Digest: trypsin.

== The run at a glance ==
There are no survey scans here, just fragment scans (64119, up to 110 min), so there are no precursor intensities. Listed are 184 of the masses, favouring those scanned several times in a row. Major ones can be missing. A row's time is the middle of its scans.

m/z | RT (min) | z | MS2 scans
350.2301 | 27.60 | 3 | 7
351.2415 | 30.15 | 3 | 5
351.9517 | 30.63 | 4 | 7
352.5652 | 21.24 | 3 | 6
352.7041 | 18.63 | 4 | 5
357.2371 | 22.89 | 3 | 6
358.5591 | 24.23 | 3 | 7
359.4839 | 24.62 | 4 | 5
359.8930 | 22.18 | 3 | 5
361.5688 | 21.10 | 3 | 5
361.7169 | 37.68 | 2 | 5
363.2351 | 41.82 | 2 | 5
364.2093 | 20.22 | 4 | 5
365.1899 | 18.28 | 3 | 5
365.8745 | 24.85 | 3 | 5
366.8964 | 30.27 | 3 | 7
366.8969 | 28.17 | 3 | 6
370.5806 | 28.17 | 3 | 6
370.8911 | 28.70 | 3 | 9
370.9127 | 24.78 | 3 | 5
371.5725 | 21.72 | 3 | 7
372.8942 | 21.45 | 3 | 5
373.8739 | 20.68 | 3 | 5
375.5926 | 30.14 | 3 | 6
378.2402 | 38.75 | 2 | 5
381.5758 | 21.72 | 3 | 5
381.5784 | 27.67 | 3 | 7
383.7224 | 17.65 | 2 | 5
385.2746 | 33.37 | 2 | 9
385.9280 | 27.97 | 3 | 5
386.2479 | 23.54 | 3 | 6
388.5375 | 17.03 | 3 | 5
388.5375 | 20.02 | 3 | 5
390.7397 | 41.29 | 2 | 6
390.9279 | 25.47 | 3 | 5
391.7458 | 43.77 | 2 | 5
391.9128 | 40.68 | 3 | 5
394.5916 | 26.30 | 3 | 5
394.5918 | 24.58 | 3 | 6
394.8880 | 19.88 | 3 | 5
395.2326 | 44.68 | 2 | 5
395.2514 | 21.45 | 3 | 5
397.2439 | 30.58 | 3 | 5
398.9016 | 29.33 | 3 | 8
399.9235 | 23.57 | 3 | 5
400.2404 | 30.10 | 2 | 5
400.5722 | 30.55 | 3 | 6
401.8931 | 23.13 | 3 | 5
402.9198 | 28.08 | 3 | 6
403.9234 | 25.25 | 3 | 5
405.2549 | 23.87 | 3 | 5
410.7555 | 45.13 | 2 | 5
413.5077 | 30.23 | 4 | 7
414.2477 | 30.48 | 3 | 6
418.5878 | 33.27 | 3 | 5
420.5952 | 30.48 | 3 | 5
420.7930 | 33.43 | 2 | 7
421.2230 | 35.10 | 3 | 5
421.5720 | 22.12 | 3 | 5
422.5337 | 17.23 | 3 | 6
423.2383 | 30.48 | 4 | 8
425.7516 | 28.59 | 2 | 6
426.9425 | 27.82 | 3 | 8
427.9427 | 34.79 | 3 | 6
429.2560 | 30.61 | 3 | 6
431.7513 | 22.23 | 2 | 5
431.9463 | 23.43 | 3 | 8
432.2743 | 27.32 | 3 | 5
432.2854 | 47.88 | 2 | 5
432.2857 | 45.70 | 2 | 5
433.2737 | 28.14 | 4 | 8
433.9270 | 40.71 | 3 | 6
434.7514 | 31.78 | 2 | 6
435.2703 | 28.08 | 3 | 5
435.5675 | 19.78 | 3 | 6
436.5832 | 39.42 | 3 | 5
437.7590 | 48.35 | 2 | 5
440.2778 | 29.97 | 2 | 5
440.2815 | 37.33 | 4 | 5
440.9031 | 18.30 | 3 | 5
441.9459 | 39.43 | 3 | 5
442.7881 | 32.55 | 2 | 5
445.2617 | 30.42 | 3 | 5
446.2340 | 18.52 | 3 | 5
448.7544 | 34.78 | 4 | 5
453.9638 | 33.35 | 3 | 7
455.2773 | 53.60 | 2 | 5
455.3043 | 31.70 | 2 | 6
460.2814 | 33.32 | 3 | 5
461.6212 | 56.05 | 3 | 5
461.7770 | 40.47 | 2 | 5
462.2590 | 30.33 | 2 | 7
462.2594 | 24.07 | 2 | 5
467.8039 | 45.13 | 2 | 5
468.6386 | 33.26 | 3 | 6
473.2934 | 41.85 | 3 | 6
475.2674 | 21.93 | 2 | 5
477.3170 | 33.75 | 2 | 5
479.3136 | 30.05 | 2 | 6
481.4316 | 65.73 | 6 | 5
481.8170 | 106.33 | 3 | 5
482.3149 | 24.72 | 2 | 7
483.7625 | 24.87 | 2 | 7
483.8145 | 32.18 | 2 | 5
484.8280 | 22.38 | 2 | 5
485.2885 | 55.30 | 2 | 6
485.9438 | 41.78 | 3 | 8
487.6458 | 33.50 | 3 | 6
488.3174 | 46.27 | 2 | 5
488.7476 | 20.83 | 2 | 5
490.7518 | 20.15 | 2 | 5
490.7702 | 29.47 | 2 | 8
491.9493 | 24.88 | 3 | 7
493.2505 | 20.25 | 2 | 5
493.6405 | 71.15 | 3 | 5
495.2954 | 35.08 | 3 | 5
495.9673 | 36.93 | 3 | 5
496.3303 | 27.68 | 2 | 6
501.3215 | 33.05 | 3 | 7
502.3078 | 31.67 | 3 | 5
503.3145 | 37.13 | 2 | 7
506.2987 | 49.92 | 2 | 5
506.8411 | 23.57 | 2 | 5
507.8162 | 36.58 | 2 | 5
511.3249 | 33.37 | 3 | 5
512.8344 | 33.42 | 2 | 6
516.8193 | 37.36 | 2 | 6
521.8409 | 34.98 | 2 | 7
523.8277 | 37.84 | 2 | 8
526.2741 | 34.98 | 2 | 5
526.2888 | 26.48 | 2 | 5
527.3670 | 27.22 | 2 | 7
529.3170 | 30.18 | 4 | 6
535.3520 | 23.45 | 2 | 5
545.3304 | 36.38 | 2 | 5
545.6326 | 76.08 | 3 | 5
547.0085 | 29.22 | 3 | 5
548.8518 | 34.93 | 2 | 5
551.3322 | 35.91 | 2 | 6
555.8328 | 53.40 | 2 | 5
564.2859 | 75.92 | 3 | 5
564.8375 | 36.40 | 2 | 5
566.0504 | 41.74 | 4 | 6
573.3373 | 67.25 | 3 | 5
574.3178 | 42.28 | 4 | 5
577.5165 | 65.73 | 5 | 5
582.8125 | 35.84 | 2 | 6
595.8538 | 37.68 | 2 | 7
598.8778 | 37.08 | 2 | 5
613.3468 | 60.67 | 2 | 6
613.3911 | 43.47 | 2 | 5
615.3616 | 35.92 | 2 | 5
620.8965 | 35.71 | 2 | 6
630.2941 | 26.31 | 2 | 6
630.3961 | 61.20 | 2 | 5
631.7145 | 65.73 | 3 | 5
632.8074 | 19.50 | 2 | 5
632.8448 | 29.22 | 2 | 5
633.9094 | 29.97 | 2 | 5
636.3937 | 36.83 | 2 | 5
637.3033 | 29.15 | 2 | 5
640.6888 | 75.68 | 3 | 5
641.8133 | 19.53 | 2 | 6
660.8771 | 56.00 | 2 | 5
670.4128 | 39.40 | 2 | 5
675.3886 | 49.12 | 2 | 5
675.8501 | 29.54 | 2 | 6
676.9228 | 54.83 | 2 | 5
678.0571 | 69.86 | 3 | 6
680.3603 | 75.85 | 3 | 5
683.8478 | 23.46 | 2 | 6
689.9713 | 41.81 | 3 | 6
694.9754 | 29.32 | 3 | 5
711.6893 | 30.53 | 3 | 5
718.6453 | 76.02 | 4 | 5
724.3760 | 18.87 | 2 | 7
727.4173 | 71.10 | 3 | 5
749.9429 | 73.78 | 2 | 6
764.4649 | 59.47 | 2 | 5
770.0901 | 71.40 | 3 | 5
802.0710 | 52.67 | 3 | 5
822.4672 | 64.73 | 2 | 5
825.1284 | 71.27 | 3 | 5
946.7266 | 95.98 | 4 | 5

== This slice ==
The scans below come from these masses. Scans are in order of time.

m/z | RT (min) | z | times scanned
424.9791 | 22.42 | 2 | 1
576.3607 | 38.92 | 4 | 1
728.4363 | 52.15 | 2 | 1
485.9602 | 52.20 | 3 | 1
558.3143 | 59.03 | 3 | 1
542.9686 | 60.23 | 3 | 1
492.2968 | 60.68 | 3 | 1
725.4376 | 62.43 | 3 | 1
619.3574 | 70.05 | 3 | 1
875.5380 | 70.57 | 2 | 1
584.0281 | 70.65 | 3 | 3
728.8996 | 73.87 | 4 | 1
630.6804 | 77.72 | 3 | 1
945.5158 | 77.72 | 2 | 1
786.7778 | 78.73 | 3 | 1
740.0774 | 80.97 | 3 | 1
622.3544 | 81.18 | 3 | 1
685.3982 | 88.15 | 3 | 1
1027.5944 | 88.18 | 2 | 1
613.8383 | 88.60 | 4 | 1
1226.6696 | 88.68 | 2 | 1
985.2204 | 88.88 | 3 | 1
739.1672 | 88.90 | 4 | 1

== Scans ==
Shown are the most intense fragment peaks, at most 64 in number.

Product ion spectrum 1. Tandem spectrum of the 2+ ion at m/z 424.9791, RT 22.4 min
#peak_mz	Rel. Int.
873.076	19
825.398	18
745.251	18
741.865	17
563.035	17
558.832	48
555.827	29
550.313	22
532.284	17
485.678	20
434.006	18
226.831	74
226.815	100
Best match: unassigned

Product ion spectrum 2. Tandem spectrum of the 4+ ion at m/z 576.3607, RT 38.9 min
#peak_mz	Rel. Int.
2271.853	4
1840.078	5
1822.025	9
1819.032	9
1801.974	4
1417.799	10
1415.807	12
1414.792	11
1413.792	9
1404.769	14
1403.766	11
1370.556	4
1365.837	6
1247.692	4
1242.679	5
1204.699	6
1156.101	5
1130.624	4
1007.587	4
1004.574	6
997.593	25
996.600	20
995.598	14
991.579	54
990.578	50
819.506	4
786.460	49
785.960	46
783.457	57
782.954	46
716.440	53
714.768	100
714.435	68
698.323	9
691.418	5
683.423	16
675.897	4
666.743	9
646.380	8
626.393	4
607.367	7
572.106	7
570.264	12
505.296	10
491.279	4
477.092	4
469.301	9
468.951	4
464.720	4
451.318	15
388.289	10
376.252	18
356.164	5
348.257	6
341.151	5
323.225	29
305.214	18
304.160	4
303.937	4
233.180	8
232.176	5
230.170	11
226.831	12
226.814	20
Best match: [+304.2071]-AEK[+304.2071]PQEQK[+304.2071]K[+304.2071]
Probability correct: 0.75
Other contenders: something else [0.25]
Assignments: [(451.318, "y1"), (1365.837, "y6"), (683.423, "y6^2"), (376.252, "b1"), (505.296, "b2"), (469.301, "b3^2"), (646.380, "b6^2"), (348.257, "a1"), (572.106, "p-NH3^4"), (305.214, "cleaved tag")]

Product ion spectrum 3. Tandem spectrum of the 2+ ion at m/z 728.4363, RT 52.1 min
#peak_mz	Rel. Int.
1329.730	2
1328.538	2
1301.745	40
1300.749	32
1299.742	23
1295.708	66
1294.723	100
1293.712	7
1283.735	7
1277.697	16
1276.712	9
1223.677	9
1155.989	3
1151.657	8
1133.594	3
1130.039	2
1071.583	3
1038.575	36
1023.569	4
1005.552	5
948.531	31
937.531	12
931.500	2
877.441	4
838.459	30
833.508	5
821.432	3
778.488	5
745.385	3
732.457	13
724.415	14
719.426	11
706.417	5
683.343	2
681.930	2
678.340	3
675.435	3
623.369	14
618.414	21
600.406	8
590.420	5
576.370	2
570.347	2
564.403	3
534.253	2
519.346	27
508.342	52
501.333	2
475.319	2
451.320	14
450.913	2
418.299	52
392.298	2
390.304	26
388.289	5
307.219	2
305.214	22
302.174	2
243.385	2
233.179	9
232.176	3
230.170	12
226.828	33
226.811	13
Best match: [+304.2071]-ITVNTDGK[+304.2071]
Probability correct: 0.99
Assignments: [(451.320, "y1"), (508.342, "y2"), (623.369, "y3"), (724.415, "y4"), (838.459, "y5"), (937.531, "y6"), (1038.575, "y7"), (418.299, "b1"), (519.346, "b2"), (618.414, "b3"), (732.457, "b4"), (833.508, "b5"), (948.531, "b6"), (1005.552, "b7"), (821.432, "y5-NH3"), (501.333, "b2-H2O"), (600.406, "b3-H2O"), (931.500, "b6-NH3"), (390.304, "a1"), (590.420, "a3"), (719.426, "p-H2O^2"), (305.214, "cleaved tag")]

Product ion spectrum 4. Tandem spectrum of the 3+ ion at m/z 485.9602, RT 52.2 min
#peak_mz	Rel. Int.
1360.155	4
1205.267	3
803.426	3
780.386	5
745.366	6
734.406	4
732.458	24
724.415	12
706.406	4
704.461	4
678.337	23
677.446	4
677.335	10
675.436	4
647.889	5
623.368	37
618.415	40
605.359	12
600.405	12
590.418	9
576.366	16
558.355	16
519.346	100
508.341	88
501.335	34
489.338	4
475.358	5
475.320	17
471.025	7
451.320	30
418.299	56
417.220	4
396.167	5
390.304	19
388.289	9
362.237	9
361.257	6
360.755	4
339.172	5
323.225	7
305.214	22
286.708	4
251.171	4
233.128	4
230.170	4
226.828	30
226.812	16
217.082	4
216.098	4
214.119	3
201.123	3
The same neutral mass as scan 3, at another charge and at about the same time. Shared peaks include that scan's b1, b2, b3, b4, y1, y2, y3 and y4.
Best match: [+304.2071]-ITVNTDGK[+304.2071]
Probability correct: 0.99
Assignments: [(451.320, "y1"), (508.341, "y2"), (623.368, "y3"), (724.415, "y4"), (418.299, "b1"), (519.346, "b2"), (618.415, "b3"), (732.458, "b4"), (605.359, "y3-H2O"), (706.406, "y4-H2O"), (501.335, "b2-H2O"), (600.405, "b3-H2O"), (390.304, "a1"), (590.418, "a3"), (704.461, "a4"), (201.123, "internal-TV"), (214.119, "internal-VN"), (216.098, "internal-NT"), (217.082, "internal-TD"), (305.214, "cleaved tag")]
Likely co-fragmented peptide: [+304.2071]-GLTVTPYQNR [z=3] - y3 417.220, b2 475.320, b3 576.366, b4 675.436, y5 677.335

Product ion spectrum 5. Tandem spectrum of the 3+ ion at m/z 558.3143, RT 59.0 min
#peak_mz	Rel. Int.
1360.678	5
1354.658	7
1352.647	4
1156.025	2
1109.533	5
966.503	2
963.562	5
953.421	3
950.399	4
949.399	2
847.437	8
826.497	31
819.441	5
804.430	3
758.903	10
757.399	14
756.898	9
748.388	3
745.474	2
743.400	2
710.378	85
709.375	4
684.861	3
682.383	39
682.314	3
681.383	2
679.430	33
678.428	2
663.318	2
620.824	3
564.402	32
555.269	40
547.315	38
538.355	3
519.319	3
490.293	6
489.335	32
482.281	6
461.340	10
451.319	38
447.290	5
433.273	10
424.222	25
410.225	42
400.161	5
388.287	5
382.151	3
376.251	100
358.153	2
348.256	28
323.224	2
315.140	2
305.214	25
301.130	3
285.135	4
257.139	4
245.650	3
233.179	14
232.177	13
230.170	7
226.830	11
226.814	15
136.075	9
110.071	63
Best match: [+304.2071]-QGGYHFDLK[+304.2071]
Probability correct: 0.99
Assignments: [(451.319, "y1"), (564.402, "y2"), (679.430, "y3"), (826.497, "y4"), (963.562, "y5"), (482.281, "y5^2"), (433.273, "b1"), (490.293, "b2"), (547.315, "b3"), (710.378, "b4"), (847.437, "b5"), (424.222, "b5^2"), (1109.533, "b7"), (555.269, "b7^2"), (519.319, "a3"), (682.383, "a4"), (819.441, "a5"), (257.139, "internal-HF-CO"), (285.135, "internal-HF"), (301.130, "internal-YH"), (400.161, "internal-HFD"), (110.071, "Imm-H"), (136.075, "Imm-Y"), (305.214, "cleaved tag")]

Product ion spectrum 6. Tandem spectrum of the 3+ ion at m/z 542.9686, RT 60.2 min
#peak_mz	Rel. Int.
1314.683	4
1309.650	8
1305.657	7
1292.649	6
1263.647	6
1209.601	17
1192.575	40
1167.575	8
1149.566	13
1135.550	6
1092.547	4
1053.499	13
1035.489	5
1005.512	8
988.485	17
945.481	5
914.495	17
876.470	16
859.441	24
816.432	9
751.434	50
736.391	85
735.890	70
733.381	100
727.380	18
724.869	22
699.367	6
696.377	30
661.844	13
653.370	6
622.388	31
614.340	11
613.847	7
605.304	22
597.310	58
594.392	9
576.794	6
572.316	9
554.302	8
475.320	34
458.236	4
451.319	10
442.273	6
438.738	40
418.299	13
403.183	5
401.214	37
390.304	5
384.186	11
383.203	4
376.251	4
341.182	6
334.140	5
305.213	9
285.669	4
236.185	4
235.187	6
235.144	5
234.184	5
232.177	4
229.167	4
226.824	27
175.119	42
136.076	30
Best match: [+304.2071]-LGFEYVGRPER
Probability correct: 0.99
Assignments: [(175.119, "y1"), (401.214, "y3"), (614.340, "y5"), (876.470, "y7"), (438.738, "y7^2"), (1005.512, "y8"), (576.794, "y9^2"), (1209.601, "y10"), (605.304, "y10^2"), (418.299, "b1"), (475.320, "b2"), (622.388, "b3"), (751.434, "b4"), (914.495, "b5"), (613.847, "b8^2"), (383.203, "y3-H2O"), (384.186, "y3-NH3"), (597.310, "y5-NH3"), (696.377, "y6-NH3"), (859.441, "y7-NH3"), (988.485, "y8-NH3"), (1135.550, "y9-NH3"), (1192.575, "y10-NH3"), (653.370, "b9-H2O^2"), (390.304, "a1"), (594.392, "a3"), (334.140, "internal-GFE"), (136.076, "Imm-Y"), (305.213, "cleaved tag")]

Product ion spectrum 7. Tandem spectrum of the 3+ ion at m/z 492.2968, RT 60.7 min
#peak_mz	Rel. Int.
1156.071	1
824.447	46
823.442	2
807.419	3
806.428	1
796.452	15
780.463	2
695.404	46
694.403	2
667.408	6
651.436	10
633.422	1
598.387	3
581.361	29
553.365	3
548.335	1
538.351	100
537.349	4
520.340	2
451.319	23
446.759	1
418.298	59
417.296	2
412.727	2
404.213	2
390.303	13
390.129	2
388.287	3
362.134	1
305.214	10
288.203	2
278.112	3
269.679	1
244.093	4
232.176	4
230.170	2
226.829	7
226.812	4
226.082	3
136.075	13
Best match: [+304.2071]-IYNEISK[+304.2071]
Probability correct: 0.99
Assignments: [(451.319, "y1"), (538.351, "y2"), (269.679, "y2^2"), (651.436, "y3"), (418.298, "b1"), (581.361, "b2"), (695.404, "b3"), (824.447, "b4"), (520.340, "y2-H2O"), (633.422, "y3-H2O"), (806.428, "b4-H2O"), (807.419, "b4-NH3"), (390.303, "a1"), (553.365, "a2"), (667.408, "a3"), (796.452, "a4"), (226.082, "internal-NE-H2O"), (244.093, "internal-NE"), (278.112, "internal-YN"), (136.075, "Imm-Y"), (305.214, "cleaved tag")]

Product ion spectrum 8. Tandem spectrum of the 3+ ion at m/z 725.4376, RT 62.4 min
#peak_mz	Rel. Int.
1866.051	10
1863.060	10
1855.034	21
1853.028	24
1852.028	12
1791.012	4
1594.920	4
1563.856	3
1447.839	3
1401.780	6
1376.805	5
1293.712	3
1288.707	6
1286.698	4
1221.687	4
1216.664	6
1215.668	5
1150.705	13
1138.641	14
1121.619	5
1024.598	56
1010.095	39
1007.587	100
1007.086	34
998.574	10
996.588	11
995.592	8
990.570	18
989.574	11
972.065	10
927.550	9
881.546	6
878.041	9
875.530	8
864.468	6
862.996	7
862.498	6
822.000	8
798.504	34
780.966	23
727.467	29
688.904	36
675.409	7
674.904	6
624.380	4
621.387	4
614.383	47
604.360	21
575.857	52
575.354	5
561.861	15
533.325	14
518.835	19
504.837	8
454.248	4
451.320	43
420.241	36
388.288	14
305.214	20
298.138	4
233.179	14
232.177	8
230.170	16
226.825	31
Best match: [+304.2071]-DLAK[+304.2071]NPEALYK[+304.2071]
Probability correct: 0.99
Assignments: [(451.320, "y1"), (614.383, "y2"), (727.467, "y3"), (798.504, "y4"), (927.550, "y5"), (1024.598, "y6"), (1138.641, "y7"), (878.041, "y10^2"), (420.241, "b1"), (533.325, "b2"), (604.360, "b3"), (518.835, "b4^2"), (1150.705, "b5"), (575.857, "b5^2"), (624.380, "b6^2"), (1376.805, "b7"), (688.904, "b7^2"), (1447.839, "b8"), (780.966, "b9^2"), (862.498, "b10^2"), (1121.619, "y7-NH3"), (298.138, "internal-PEA"), (305.214, "cleaved tag"), (862.996, "b10^2 13C")]

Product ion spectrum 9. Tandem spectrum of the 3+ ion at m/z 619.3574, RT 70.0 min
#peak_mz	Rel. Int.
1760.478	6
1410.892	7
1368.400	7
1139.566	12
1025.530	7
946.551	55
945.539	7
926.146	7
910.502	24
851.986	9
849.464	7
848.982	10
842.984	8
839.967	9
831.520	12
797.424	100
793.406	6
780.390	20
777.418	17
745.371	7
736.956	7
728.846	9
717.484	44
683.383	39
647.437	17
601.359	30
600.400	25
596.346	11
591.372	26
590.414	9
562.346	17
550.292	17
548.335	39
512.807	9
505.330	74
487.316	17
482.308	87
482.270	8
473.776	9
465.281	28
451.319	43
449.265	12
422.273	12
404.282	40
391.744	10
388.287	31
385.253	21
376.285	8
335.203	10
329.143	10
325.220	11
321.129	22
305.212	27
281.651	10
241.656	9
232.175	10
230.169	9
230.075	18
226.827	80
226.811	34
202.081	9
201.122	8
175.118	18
Best match: [+304.2071]-VTLVNDINSNPPLR
Probability correct: 0.99
Assignments: [(175.118, "y1"), (385.253, "y3"), (482.308, "y4"), (241.656, "y4^2"), (596.346, "y5"), (683.383, "y6"), (797.424, "y7"), (910.502, "y8"), (1025.530, "y9"), (1139.566, "y10"), (404.282, "b1"), (505.330, "b2"), (717.484, "b4"), (831.520, "b5"), (946.551, "b6"), (465.281, "y4-NH3"), (780.390, "y7-NH3"), (487.316, "b2-H2O"), (600.400, "b3-H2O"), (376.285, "a1"), (590.414, "a3"), (202.081, "internal-NS"), (230.075, "internal-ND"), (329.143, "internal-VND"), (305.212, "cleaved tag")]

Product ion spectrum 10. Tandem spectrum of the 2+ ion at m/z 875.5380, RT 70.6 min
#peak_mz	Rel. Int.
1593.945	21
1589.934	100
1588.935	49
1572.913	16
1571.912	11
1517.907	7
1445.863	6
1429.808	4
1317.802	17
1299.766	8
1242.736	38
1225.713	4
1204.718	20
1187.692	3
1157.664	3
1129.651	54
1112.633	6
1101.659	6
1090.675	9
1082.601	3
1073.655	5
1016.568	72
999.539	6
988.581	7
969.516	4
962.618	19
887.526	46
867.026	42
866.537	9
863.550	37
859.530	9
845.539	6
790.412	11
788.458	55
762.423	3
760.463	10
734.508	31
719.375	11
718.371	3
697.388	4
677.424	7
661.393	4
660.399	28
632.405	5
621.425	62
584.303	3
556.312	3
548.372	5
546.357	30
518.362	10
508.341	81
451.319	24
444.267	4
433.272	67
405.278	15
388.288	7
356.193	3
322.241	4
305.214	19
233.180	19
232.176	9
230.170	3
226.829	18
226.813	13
Best match: [+304.2071]-QLNQVEILGK[+304.2071]
Probability correct: 0.99
Assignments: [(451.319, "y1"), (508.341, "y2"), (621.425, "y3"), (734.508, "y4"), (863.550, "y5"), (962.618, "y6"), (1090.675, "y7"), (1204.718, "y8"), (1317.802, "y9"), (433.272, "b1"), (546.357, "b2"), (660.399, "b3"), (788.458, "b4"), (887.526, "b5"), (1016.568, "b6"), (1129.651, "b7"), (1242.736, "b8"), (1299.766, "b9"), (845.539, "y5-H2O"), (1073.655, "y7-NH3"), (1187.692, "y8-NH3"), (999.539, "b6-NH3"), (1112.633, "b7-NH3"), (1225.713, "b8-NH3"), (405.278, "a1"), (518.362, "a2"), (632.405, "a3"), (760.463, "a4"), (859.530, "a5"), (1101.659, "a7"), (866.537, "p-H2O^2"), (867.026, "p-NH3^2"), (356.193, "internal-LNQ"), (305.214, "cleaved tag")]

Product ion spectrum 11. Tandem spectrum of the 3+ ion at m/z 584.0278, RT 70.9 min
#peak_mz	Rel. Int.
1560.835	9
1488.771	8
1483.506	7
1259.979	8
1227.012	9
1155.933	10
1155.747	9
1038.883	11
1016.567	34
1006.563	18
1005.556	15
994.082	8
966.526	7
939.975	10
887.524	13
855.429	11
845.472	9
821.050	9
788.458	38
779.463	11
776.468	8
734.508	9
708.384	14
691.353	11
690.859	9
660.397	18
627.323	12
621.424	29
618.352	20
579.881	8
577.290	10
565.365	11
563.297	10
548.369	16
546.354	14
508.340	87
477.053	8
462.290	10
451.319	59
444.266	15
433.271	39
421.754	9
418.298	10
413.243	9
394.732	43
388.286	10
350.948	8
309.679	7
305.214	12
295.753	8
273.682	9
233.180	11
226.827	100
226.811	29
The same neutral mass as scan 10, in a different charge state and at about the same time. Recurring here: scan 10's b3, b4, b5, b6, y1, y2, y3 and y4.
Best match: [+304.2071]-QLNQVEILGK[+304.2071]
Probability correct: 0.99
Assignments: [(451.319, "y1"), (508.340, "y2"), (621.424, "y3"), (734.508, "y4"), (433.271, "b1"), (546.354, "b2"), (660.397, "b3"), (788.458, "b4"), (887.524, "b5"), (1016.567, "b6"), (305.214, "cleaved tag")]

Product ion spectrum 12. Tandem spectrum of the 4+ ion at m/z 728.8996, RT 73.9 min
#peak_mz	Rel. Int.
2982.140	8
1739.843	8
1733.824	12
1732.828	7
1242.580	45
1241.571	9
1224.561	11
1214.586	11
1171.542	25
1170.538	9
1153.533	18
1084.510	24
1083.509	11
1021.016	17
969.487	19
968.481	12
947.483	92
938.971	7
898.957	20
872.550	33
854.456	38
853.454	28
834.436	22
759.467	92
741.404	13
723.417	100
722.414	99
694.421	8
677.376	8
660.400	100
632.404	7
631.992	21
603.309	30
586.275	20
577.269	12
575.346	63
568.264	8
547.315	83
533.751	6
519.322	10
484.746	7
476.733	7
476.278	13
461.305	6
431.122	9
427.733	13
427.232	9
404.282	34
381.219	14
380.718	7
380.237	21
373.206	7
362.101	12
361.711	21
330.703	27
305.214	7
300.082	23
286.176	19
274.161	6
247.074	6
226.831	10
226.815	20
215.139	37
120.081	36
Best match: [+304.2071]-GNAIVLFPEGEQGNFK[+304.2071]PTTER
Probability correct: 0.99
Assignments: [(603.309, "y5"), (677.376, "y9^2"), (741.404, "y10^2"), (834.436, "y12^2"), (898.957, "y13^2"), (947.483, "y14^2"), (631.992, "y14^3"), (1021.016, "y15^2"), (476.278, "b2"), (547.315, "b3"), (660.400, "b4"), (759.467, "b5"), (872.550, "b6"), (938.971, "y14-NH3^2"), (519.322, "a3"), (632.404, "a4"), (694.421, "internal-NFK[+304.2071]"), (120.081, "Imm-F"), (305.214, "cleaved tag")]

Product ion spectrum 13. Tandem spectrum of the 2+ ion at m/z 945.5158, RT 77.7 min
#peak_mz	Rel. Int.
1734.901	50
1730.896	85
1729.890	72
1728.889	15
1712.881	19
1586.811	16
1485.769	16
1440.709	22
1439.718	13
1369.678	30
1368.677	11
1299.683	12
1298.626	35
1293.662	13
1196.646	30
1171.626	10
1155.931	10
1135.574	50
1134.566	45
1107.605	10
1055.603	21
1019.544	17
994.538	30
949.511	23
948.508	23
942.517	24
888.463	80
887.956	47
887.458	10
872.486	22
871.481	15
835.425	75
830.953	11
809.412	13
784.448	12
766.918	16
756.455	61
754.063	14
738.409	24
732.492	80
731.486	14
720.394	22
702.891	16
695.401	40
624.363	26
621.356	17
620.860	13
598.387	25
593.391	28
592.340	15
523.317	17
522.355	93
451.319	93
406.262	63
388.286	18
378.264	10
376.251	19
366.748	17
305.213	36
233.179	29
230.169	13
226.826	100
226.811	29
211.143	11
Best match: [+304.2071]-TWQDLADYAAK[+304.2071]
Probability correct: 0.99
Assignments: [(451.319, "y1"), (522.355, "y2"), (593.391, "y3"), (756.455, "y4"), (871.481, "y5"), (942.517, "y6"), (1055.603, "y7"), (406.262, "b1"), (592.340, "b2"), (720.394, "b3"), (835.425, "b4"), (948.508, "b5"), (1019.544, "b6"), (1134.566, "b7"), (1368.677, "b9"), (1439.718, "b10"), (378.264, "a1"), (305.213, "cleaved tag"), (949.511, "b5 13C"), (1135.574, "b7 13C"), (1440.709, "b10 13C")]

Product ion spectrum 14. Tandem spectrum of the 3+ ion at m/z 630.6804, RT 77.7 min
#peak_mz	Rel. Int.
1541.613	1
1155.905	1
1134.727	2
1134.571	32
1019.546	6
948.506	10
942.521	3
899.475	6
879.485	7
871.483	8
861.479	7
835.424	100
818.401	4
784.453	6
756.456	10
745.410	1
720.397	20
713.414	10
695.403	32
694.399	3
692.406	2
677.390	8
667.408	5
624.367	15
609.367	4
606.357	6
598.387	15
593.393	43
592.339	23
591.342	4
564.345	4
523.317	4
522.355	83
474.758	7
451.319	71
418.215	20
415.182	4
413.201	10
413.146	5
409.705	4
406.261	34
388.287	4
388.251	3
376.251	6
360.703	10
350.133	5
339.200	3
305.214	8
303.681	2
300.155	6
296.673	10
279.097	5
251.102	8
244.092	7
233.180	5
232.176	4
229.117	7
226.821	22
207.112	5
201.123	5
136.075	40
Same neutral mass as scan 13, in a different charge state and at about the same time. Shared peaks include that scan's b6, b7, y1, y2, y3, y4, y5 and y6.
Best match: [+304.2071]-TWQDLADYAAK[+304.2071]
Probability correct: 0.99
Assignments: [(451.319, "y1"), (522.355, "y2"), (593.393, "y3"), (756.456, "y4"), (871.483, "y5"), (942.521, "y6"), (406.261, "b1"), (592.339, "b2"), (720.397, "b3"), (835.424, "b4"), (948.506, "b5"), (1019.546, "b6"), (1134.571, "b7"), (818.401, "b4-NH3"), (564.345, "a2"), (692.406, "a3"), (201.123, "internal-DL-CO"), (229.117, "internal-DL"), (244.092, "internal-QD"), (251.102, "internal-DY-CO"), (279.097, "internal-DY"), (300.155, "internal-DLA"), (350.133, "internal-ADY"), (415.182, "internal-DLAD"), (136.075, "Imm-Y"), (305.214, "cleaved tag")]

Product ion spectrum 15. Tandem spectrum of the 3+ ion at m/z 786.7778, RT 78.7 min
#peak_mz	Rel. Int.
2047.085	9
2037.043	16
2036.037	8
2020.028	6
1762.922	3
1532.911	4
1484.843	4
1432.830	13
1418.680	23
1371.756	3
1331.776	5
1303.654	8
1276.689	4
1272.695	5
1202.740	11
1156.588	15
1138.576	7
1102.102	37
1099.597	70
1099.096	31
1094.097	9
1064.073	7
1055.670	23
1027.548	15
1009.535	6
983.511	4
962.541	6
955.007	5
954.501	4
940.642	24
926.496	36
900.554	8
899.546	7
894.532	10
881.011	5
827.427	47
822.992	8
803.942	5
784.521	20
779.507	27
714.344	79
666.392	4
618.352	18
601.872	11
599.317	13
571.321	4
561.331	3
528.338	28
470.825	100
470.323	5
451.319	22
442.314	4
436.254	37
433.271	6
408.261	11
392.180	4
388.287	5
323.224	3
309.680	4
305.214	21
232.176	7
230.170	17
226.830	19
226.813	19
Best match: [+304.2071]-MYDIVTEFN[+0.9840]GK[+304.2071]K[+304.2071]
Probability correct: 0.99
Assignments: [(451.319, "y1"), (442.314, "y2^2"), (940.642, "y3"), (470.825, "y3^2"), (1055.670, "y4"), (528.338, "y4^2"), (1202.740, "y5"), (601.872, "y5^2"), (1331.776, "y6"), (666.392, "y6^2"), (1432.830, "y7"), (822.992, "y9^2"), (436.254, "b1"), (599.317, "b2"), (714.344, "b3"), (827.427, "b4"), (926.496, "b5"), (1027.548, "b6"), (1156.588, "b7"), (1303.654, "b8"), (1418.680, "b9"), (954.501, "b11^2"), (1009.535, "b6-H2O"), (1138.576, "b7-H2O"), (408.261, "a1"), (571.321, "a2"), (392.180, "internal-YDI"), (305.214, "cleaved tag"), (955.007, "b11^2 13C")]

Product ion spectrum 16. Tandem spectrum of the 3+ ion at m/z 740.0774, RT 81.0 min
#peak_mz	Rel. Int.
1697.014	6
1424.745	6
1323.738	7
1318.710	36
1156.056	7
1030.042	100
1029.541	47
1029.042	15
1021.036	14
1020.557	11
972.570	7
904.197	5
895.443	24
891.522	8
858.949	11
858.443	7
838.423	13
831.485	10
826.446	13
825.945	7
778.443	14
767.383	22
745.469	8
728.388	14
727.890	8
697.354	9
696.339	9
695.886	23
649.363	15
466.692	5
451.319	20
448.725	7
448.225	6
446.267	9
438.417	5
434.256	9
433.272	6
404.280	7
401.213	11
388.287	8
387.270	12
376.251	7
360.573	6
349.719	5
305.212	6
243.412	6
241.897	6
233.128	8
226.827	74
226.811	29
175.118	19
Best match: [+304.2071]-QTLMLELQEASRLPER
Probability correct: 0.90
Assignments: [(175.118, "y1"), (401.213, "y3"), (433.272, "b1"), (778.443, "b4"), (891.522, "b5"), (1020.557, "b6"), (305.212, "cleaved tag")]

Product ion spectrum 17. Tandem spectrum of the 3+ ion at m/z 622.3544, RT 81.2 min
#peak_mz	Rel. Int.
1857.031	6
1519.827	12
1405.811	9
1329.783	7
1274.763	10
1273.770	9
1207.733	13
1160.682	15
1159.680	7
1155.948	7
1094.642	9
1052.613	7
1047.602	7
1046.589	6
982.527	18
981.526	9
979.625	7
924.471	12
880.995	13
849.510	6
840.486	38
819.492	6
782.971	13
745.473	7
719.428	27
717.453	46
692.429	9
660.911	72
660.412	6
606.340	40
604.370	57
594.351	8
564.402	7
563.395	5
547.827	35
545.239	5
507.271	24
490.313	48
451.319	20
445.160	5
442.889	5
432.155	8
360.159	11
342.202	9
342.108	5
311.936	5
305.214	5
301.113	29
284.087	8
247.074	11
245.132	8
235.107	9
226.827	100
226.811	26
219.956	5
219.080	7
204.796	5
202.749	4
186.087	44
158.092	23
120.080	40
Best match: NADMLLLDLTTGK[+304.2071]R
Probability correct: 0.99
Assignments: [(979.625, "y6"), (490.313, "y6^2"), (1094.642, "y7"), (547.827, "y7^2"), (1207.733, "y8"), (604.370, "y8^2"), (660.911, "y9^2"), (717.453, "y10^2"), (782.971, "y11^2"), (840.486, "y12^2"), (186.087, "b2"), (301.113, "b3"), (432.155, "b4"), (545.239, "b5"), (849.510, "y5-NH3"), (284.087, "b3-NH3"), (158.092, "a2"), (219.080, "internal-DM-CO"), (245.132, "internal-ML"), (247.074, "internal-DM"), (342.202, "internal-LLD"), (360.159, "internal-DML"), (692.429, "internal-TTGK[+304.2071]"), (305.214, "cleaved tag")]

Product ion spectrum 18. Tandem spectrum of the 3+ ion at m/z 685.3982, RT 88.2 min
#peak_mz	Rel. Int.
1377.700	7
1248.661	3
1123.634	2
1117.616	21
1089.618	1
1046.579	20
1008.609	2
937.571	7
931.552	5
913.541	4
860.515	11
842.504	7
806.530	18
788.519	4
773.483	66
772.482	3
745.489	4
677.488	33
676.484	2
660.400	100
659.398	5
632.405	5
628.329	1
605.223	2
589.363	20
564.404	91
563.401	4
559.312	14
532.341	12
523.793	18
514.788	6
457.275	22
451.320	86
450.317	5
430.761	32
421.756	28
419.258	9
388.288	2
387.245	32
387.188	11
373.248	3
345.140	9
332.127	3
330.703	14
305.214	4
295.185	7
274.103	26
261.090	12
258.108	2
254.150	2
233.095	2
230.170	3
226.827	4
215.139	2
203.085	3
Best match: [+304.2071]-NIGAISADAMEILK[+304.2071]
Probability correct: 0.99
Assignments: [(451.320, "y1"), (564.404, "y2"), (677.488, "y3"), (806.530, "y4"), (937.571, "y5"), (1008.609, "y6"), (1123.634, "y7"), (419.258, "b1"), (532.341, "b2"), (589.363, "b3"), (660.400, "b4"), (773.483, "b5"), (860.515, "b6"), (931.552, "b7"), (1046.579, "b8"), (1117.616, "b9"), (1248.661, "b10"), (1377.700, "b11"), (788.519, "y4-H2O"), (842.504, "b6-H2O"), (913.541, "b7-H2O"), (632.405, "a4"), (745.489, "a5"), (1089.618, "a9"), (203.085, "internal-AM"), (233.095, "internal-ME-CO"), (258.108, "internal-ADA"), (261.090, "internal-ME"), (274.103, "internal-SAD"), (332.127, "internal-AME"), (345.140, "internal-SADA"), (387.188, "internal-ISAD"), (305.214, "cleaved tag")]

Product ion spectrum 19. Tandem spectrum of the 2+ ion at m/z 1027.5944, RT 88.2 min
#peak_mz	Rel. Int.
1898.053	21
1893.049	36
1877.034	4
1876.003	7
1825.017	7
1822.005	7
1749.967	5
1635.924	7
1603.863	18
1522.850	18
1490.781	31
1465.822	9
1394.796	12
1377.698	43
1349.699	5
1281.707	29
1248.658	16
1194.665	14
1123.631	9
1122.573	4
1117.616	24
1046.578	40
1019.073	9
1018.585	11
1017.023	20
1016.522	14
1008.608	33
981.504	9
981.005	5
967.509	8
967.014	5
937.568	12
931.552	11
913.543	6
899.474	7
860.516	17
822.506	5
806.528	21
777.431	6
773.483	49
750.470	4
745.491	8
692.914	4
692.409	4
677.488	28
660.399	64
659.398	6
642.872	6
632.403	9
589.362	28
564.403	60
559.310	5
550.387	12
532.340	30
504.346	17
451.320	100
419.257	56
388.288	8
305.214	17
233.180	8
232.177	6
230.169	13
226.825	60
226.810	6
Same neutral mass as scan 18, in a different charge state and at about the same time. The peaks in common include that scan's b11, y1, y2, y3, y4, y5, y6 and y7.
Best match: [+304.2071]-NIGAISADAMEILK[+304.2071]
Probability correct: 0.99
Assignments: [(451.320, "y1"), (564.403, "y2"), (677.488, "y3"), (806.528, "y4"), (937.568, "y5"), (1008.608, "y6"), (1123.631, "y7"), (1194.665, "y8"), (1281.707, "y9"), (1394.796, "y10"), (1465.822, "y11"), (1522.850, "y12"), (1635.924, "y13"), (419.257, "b1"), (532.340, "b2"), (589.362, "b3"), (660.399, "b4"), (773.483, "b5"), (860.516, "b6"), (931.552, "b7"), (1046.578, "b8"), (1117.616, "b9"), (1248.658, "b10"), (1377.698, "b11"), (1490.781, "b12"), (1603.863, "b13"), (913.543, "b7-H2O"), (504.346, "a2"), (632.403, "a4"), (745.491, "a5"), (1349.699, "a11"), (1018.585, "p-H2O^2"), (1019.073, "p-NH3^2"), (305.214, "cleaved tag")]

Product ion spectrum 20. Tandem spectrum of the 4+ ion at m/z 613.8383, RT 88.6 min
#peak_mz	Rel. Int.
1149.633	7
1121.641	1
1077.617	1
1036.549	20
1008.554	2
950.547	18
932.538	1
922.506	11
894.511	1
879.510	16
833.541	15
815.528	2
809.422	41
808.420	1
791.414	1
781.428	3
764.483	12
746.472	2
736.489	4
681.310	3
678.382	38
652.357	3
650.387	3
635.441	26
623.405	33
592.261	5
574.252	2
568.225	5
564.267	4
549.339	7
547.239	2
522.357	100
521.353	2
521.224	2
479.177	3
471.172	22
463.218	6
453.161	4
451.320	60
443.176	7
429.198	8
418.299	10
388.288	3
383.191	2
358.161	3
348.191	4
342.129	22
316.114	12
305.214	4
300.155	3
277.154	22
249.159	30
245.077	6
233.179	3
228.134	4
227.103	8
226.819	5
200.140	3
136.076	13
Best match: [+304.2071]-IMEMLNIPEDEPITAK[+304.2071]
Probability correct: 0.99
Assignments: [(451.320, "y1"), (522.357, "y2"), (623.405, "y3"), (736.489, "y4"), (833.541, "y5"), (1077.617, "y7"), (652.357, "y9^2"), (418.299, "b1"), (549.339, "b2"), (678.382, "b3"), (809.422, "b4"), (922.506, "b5"), (1036.549, "b6"), (1149.633, "b7"), (815.528, "y5-H2O"), (791.414, "b4-H2O"), (650.387, "a3"), (781.428, "a4"), (894.511, "a5"), (1008.554, "a6"), (1121.641, "a7"), (200.140, "internal-LN-CO"), (227.103, "internal-PE"), (228.134, "internal-LN"), (245.077, "internal-ED"), (342.129, "internal-PED"), (471.172, "internal-PEDE"), (568.225, "internal-PEDEP"), (681.310, "internal-PEDEPI"), (305.214, "cleaved tag")]

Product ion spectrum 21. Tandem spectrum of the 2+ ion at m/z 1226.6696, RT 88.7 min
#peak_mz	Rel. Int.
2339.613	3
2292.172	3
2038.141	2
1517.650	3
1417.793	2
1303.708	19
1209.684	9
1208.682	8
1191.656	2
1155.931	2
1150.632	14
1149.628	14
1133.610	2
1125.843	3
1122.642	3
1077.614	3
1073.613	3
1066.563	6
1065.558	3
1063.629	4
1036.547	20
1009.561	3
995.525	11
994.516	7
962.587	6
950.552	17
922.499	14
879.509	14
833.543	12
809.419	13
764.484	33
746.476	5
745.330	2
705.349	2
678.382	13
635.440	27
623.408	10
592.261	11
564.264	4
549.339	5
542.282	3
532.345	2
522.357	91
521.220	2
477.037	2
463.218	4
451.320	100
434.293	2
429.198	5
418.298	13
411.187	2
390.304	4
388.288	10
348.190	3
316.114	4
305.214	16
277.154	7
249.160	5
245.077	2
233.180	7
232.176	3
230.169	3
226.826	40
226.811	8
Same neutral mass as scan 20, at another charge and at about the same time. Recurring here: scan 20's b5, b6, b7, y1, y2, y3, y5 and y7.
Best match: [+304.2071]-IMEMLNIPEDEPITAK[+304.2071]
Probability correct: 0.99
Assignments: [(451.320, "y1"), (522.357, "y2"), (623.408, "y3"), (833.543, "y5"), (962.587, "y6"), (1077.614, "y7"), (1303.708, "y9"), (418.298, "b1"), (549.339, "b2"), (678.382, "b3"), (809.419, "b4"), (922.499, "b5"), (1036.547, "b6"), (1149.628, "b7"), (434.293, "y1-NH3"), (390.304, "a1"), (245.077, "internal-ED"), (305.214, "cleaved tag"), (1150.632, "b7 13C")]

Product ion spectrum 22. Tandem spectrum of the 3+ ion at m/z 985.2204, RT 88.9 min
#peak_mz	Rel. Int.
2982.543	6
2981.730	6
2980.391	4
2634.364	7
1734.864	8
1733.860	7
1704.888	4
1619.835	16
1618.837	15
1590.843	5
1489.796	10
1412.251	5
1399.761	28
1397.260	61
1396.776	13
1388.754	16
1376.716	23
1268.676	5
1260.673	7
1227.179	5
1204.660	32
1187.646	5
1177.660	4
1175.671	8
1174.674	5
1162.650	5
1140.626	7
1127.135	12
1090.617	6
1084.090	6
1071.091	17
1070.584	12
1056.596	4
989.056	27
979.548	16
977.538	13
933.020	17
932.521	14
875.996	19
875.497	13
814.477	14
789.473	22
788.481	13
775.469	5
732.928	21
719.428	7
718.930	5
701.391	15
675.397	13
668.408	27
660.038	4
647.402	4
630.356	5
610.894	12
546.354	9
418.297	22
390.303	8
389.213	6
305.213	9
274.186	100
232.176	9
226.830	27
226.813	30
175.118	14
Best match: [+304.2071]-LQELK[+304.2071]DELGDNLYIAQLDVR
Probability correct: 0.99
Assignments: [(175.118, "y1"), (274.186, "y2"), (389.213, "y3"), (630.356, "y5"), (701.391, "y6"), (814.477, "y7"), (977.538, "y8"), (1090.617, "y9"), (1204.660, "y10"), (1376.716, "y12"), (1489.796, "y13"), (1618.837, "y14"), (1733.860, "y15"), (1268.676, "y19^2"), (418.297, "b1"), (546.354, "b2"), (675.397, "b3"), (788.481, "b4"), (610.894, "b5^2"), (668.408, "b6^2"), (732.928, "b7^2"), (789.473, "b8^2"), (875.497, "b10^2"), (932.521, "b11^2"), (989.056, "b12^2"), (1070.584, "b13^2"), (1127.135, "b14^2"), (1162.650, "b15^2"), (1187.646, "y10-NH3"), (390.303, "a1"), (647.402, "a3"), (979.548, "p-NH3^3"), (305.213, "cleaved tag"), (875.996, "b10^2 13C"), (933.020, "b11^2 13C"), (1071.091, "b13^2 13C"), (1619.835, "y14 13C"), (1734.864, "y15 13C")]

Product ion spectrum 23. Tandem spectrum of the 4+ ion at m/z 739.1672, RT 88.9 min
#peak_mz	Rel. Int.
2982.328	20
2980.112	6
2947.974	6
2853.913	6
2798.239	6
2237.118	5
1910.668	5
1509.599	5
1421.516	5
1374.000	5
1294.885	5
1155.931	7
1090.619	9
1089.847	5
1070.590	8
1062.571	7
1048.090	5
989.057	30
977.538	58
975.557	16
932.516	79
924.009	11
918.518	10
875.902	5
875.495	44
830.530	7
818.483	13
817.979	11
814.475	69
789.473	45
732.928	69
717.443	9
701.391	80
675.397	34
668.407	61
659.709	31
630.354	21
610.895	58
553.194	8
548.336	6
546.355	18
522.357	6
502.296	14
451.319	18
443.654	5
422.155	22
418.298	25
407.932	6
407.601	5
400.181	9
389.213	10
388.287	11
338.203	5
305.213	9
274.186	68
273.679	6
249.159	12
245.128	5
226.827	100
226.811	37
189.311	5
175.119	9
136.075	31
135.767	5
The same neutral mass as scan 22, in a different charge state and at about the same time. The peaks in common include scan 22's y1, y2, y3, y5, y6, y7, y8 and y9.
Best match: [+304.2071]-LQELK[+304.2071]DELGDNLYIAQLDVR
Probability correct: 0.99
Assignments: [(175.119, "y1"), (274.186, "y2"), (389.213, "y3"), (502.296, "y4"), (630.354, "y5"), (701.391, "y6"), (814.475, "y7"), (977.538, "y8"), (1090.619, "y9"), (418.298, "b1"), (546.355, "b2"), (675.397, "b3"), (610.895, "b5^2"), (668.407, "b6^2"), (732.928, "b7^2"), (789.473, "b8^2"), (817.979, "b9^2"), (875.495, "b10^2"), (932.516, "b11^2"), (989.057, "b12^2"), (1070.590, "b13^2"), (924.009, "b11-NH3^2"), (400.181, "internal-LGDN"), (548.336, "internal-K[+304.2071]D"), (136.075, "Imm-Y"), (305.213, "cleaved tag"), (818.483, "b9^2 13C")]

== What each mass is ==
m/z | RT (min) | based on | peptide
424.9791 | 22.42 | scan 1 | not assigned
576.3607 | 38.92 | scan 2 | [+304.2071]-AEK[+304.2071]PQEQK[+304.2071]K[+304.2071] (uncertain)
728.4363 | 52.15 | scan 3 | [+304.2071]-ITVNTDGK[+304.2071]
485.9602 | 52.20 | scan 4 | [+304.2071]-ITVNTDGK[+304.2071]
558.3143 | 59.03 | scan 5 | [+304.2071]-QGGYHFDLK[+304.2071]
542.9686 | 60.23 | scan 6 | [+304.2071]-LGFEYVGRPER
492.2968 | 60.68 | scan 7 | [+304.2071]-IYNEISK[+304.2071]
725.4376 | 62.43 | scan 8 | [+304.2071]-DLAK[+304.2071]NPEALYK[+304.2071]
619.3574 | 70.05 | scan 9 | [+304.2071]-VTLVNDINSNPPLR
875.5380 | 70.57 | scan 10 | [+304.2071]-QLNQVEILGK[+304.2071]
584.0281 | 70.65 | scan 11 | [+304.2071]-QLNQVEILGK[+304.2071]
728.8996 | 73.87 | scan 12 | [+304.2071]-GNAIVLFPEGEQGNFK[+304.2071]PTTER
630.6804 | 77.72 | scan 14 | [+304.2071]-TWQDLADYAAK[+304.2071]
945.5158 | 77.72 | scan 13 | [+304.2071]-TWQDLADYAAK[+304.2071]
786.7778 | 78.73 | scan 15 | [+304.2071]-MYDIVTEFN[+0.9840]GK[+304.2071]K[+304.2071]
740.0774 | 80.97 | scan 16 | [+304.2071]-QTLMLELQEASRLPER
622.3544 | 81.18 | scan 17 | NADMLLLDLTTGK[+304.2071]R
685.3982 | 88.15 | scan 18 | [+304.2071]-NIGAISADAMEILK[+304.2071]
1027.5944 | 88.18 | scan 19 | [+304.2071]-NIGAISADAMEILK[+304.2071]
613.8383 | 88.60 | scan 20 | [+304.2071]-IMEMLNIPEDEPITAK[+304.2071]
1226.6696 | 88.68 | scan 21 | [+304.2071]-IMEMLNIPEDEPITAK[+304.2071]
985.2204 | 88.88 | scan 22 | [+304.2071]-LQELK[+304.2071]DELGDNLYIAQLDVR
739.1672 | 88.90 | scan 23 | [+304.2071]-LQELK[+304.2071]DELGDNLYIAQLDVR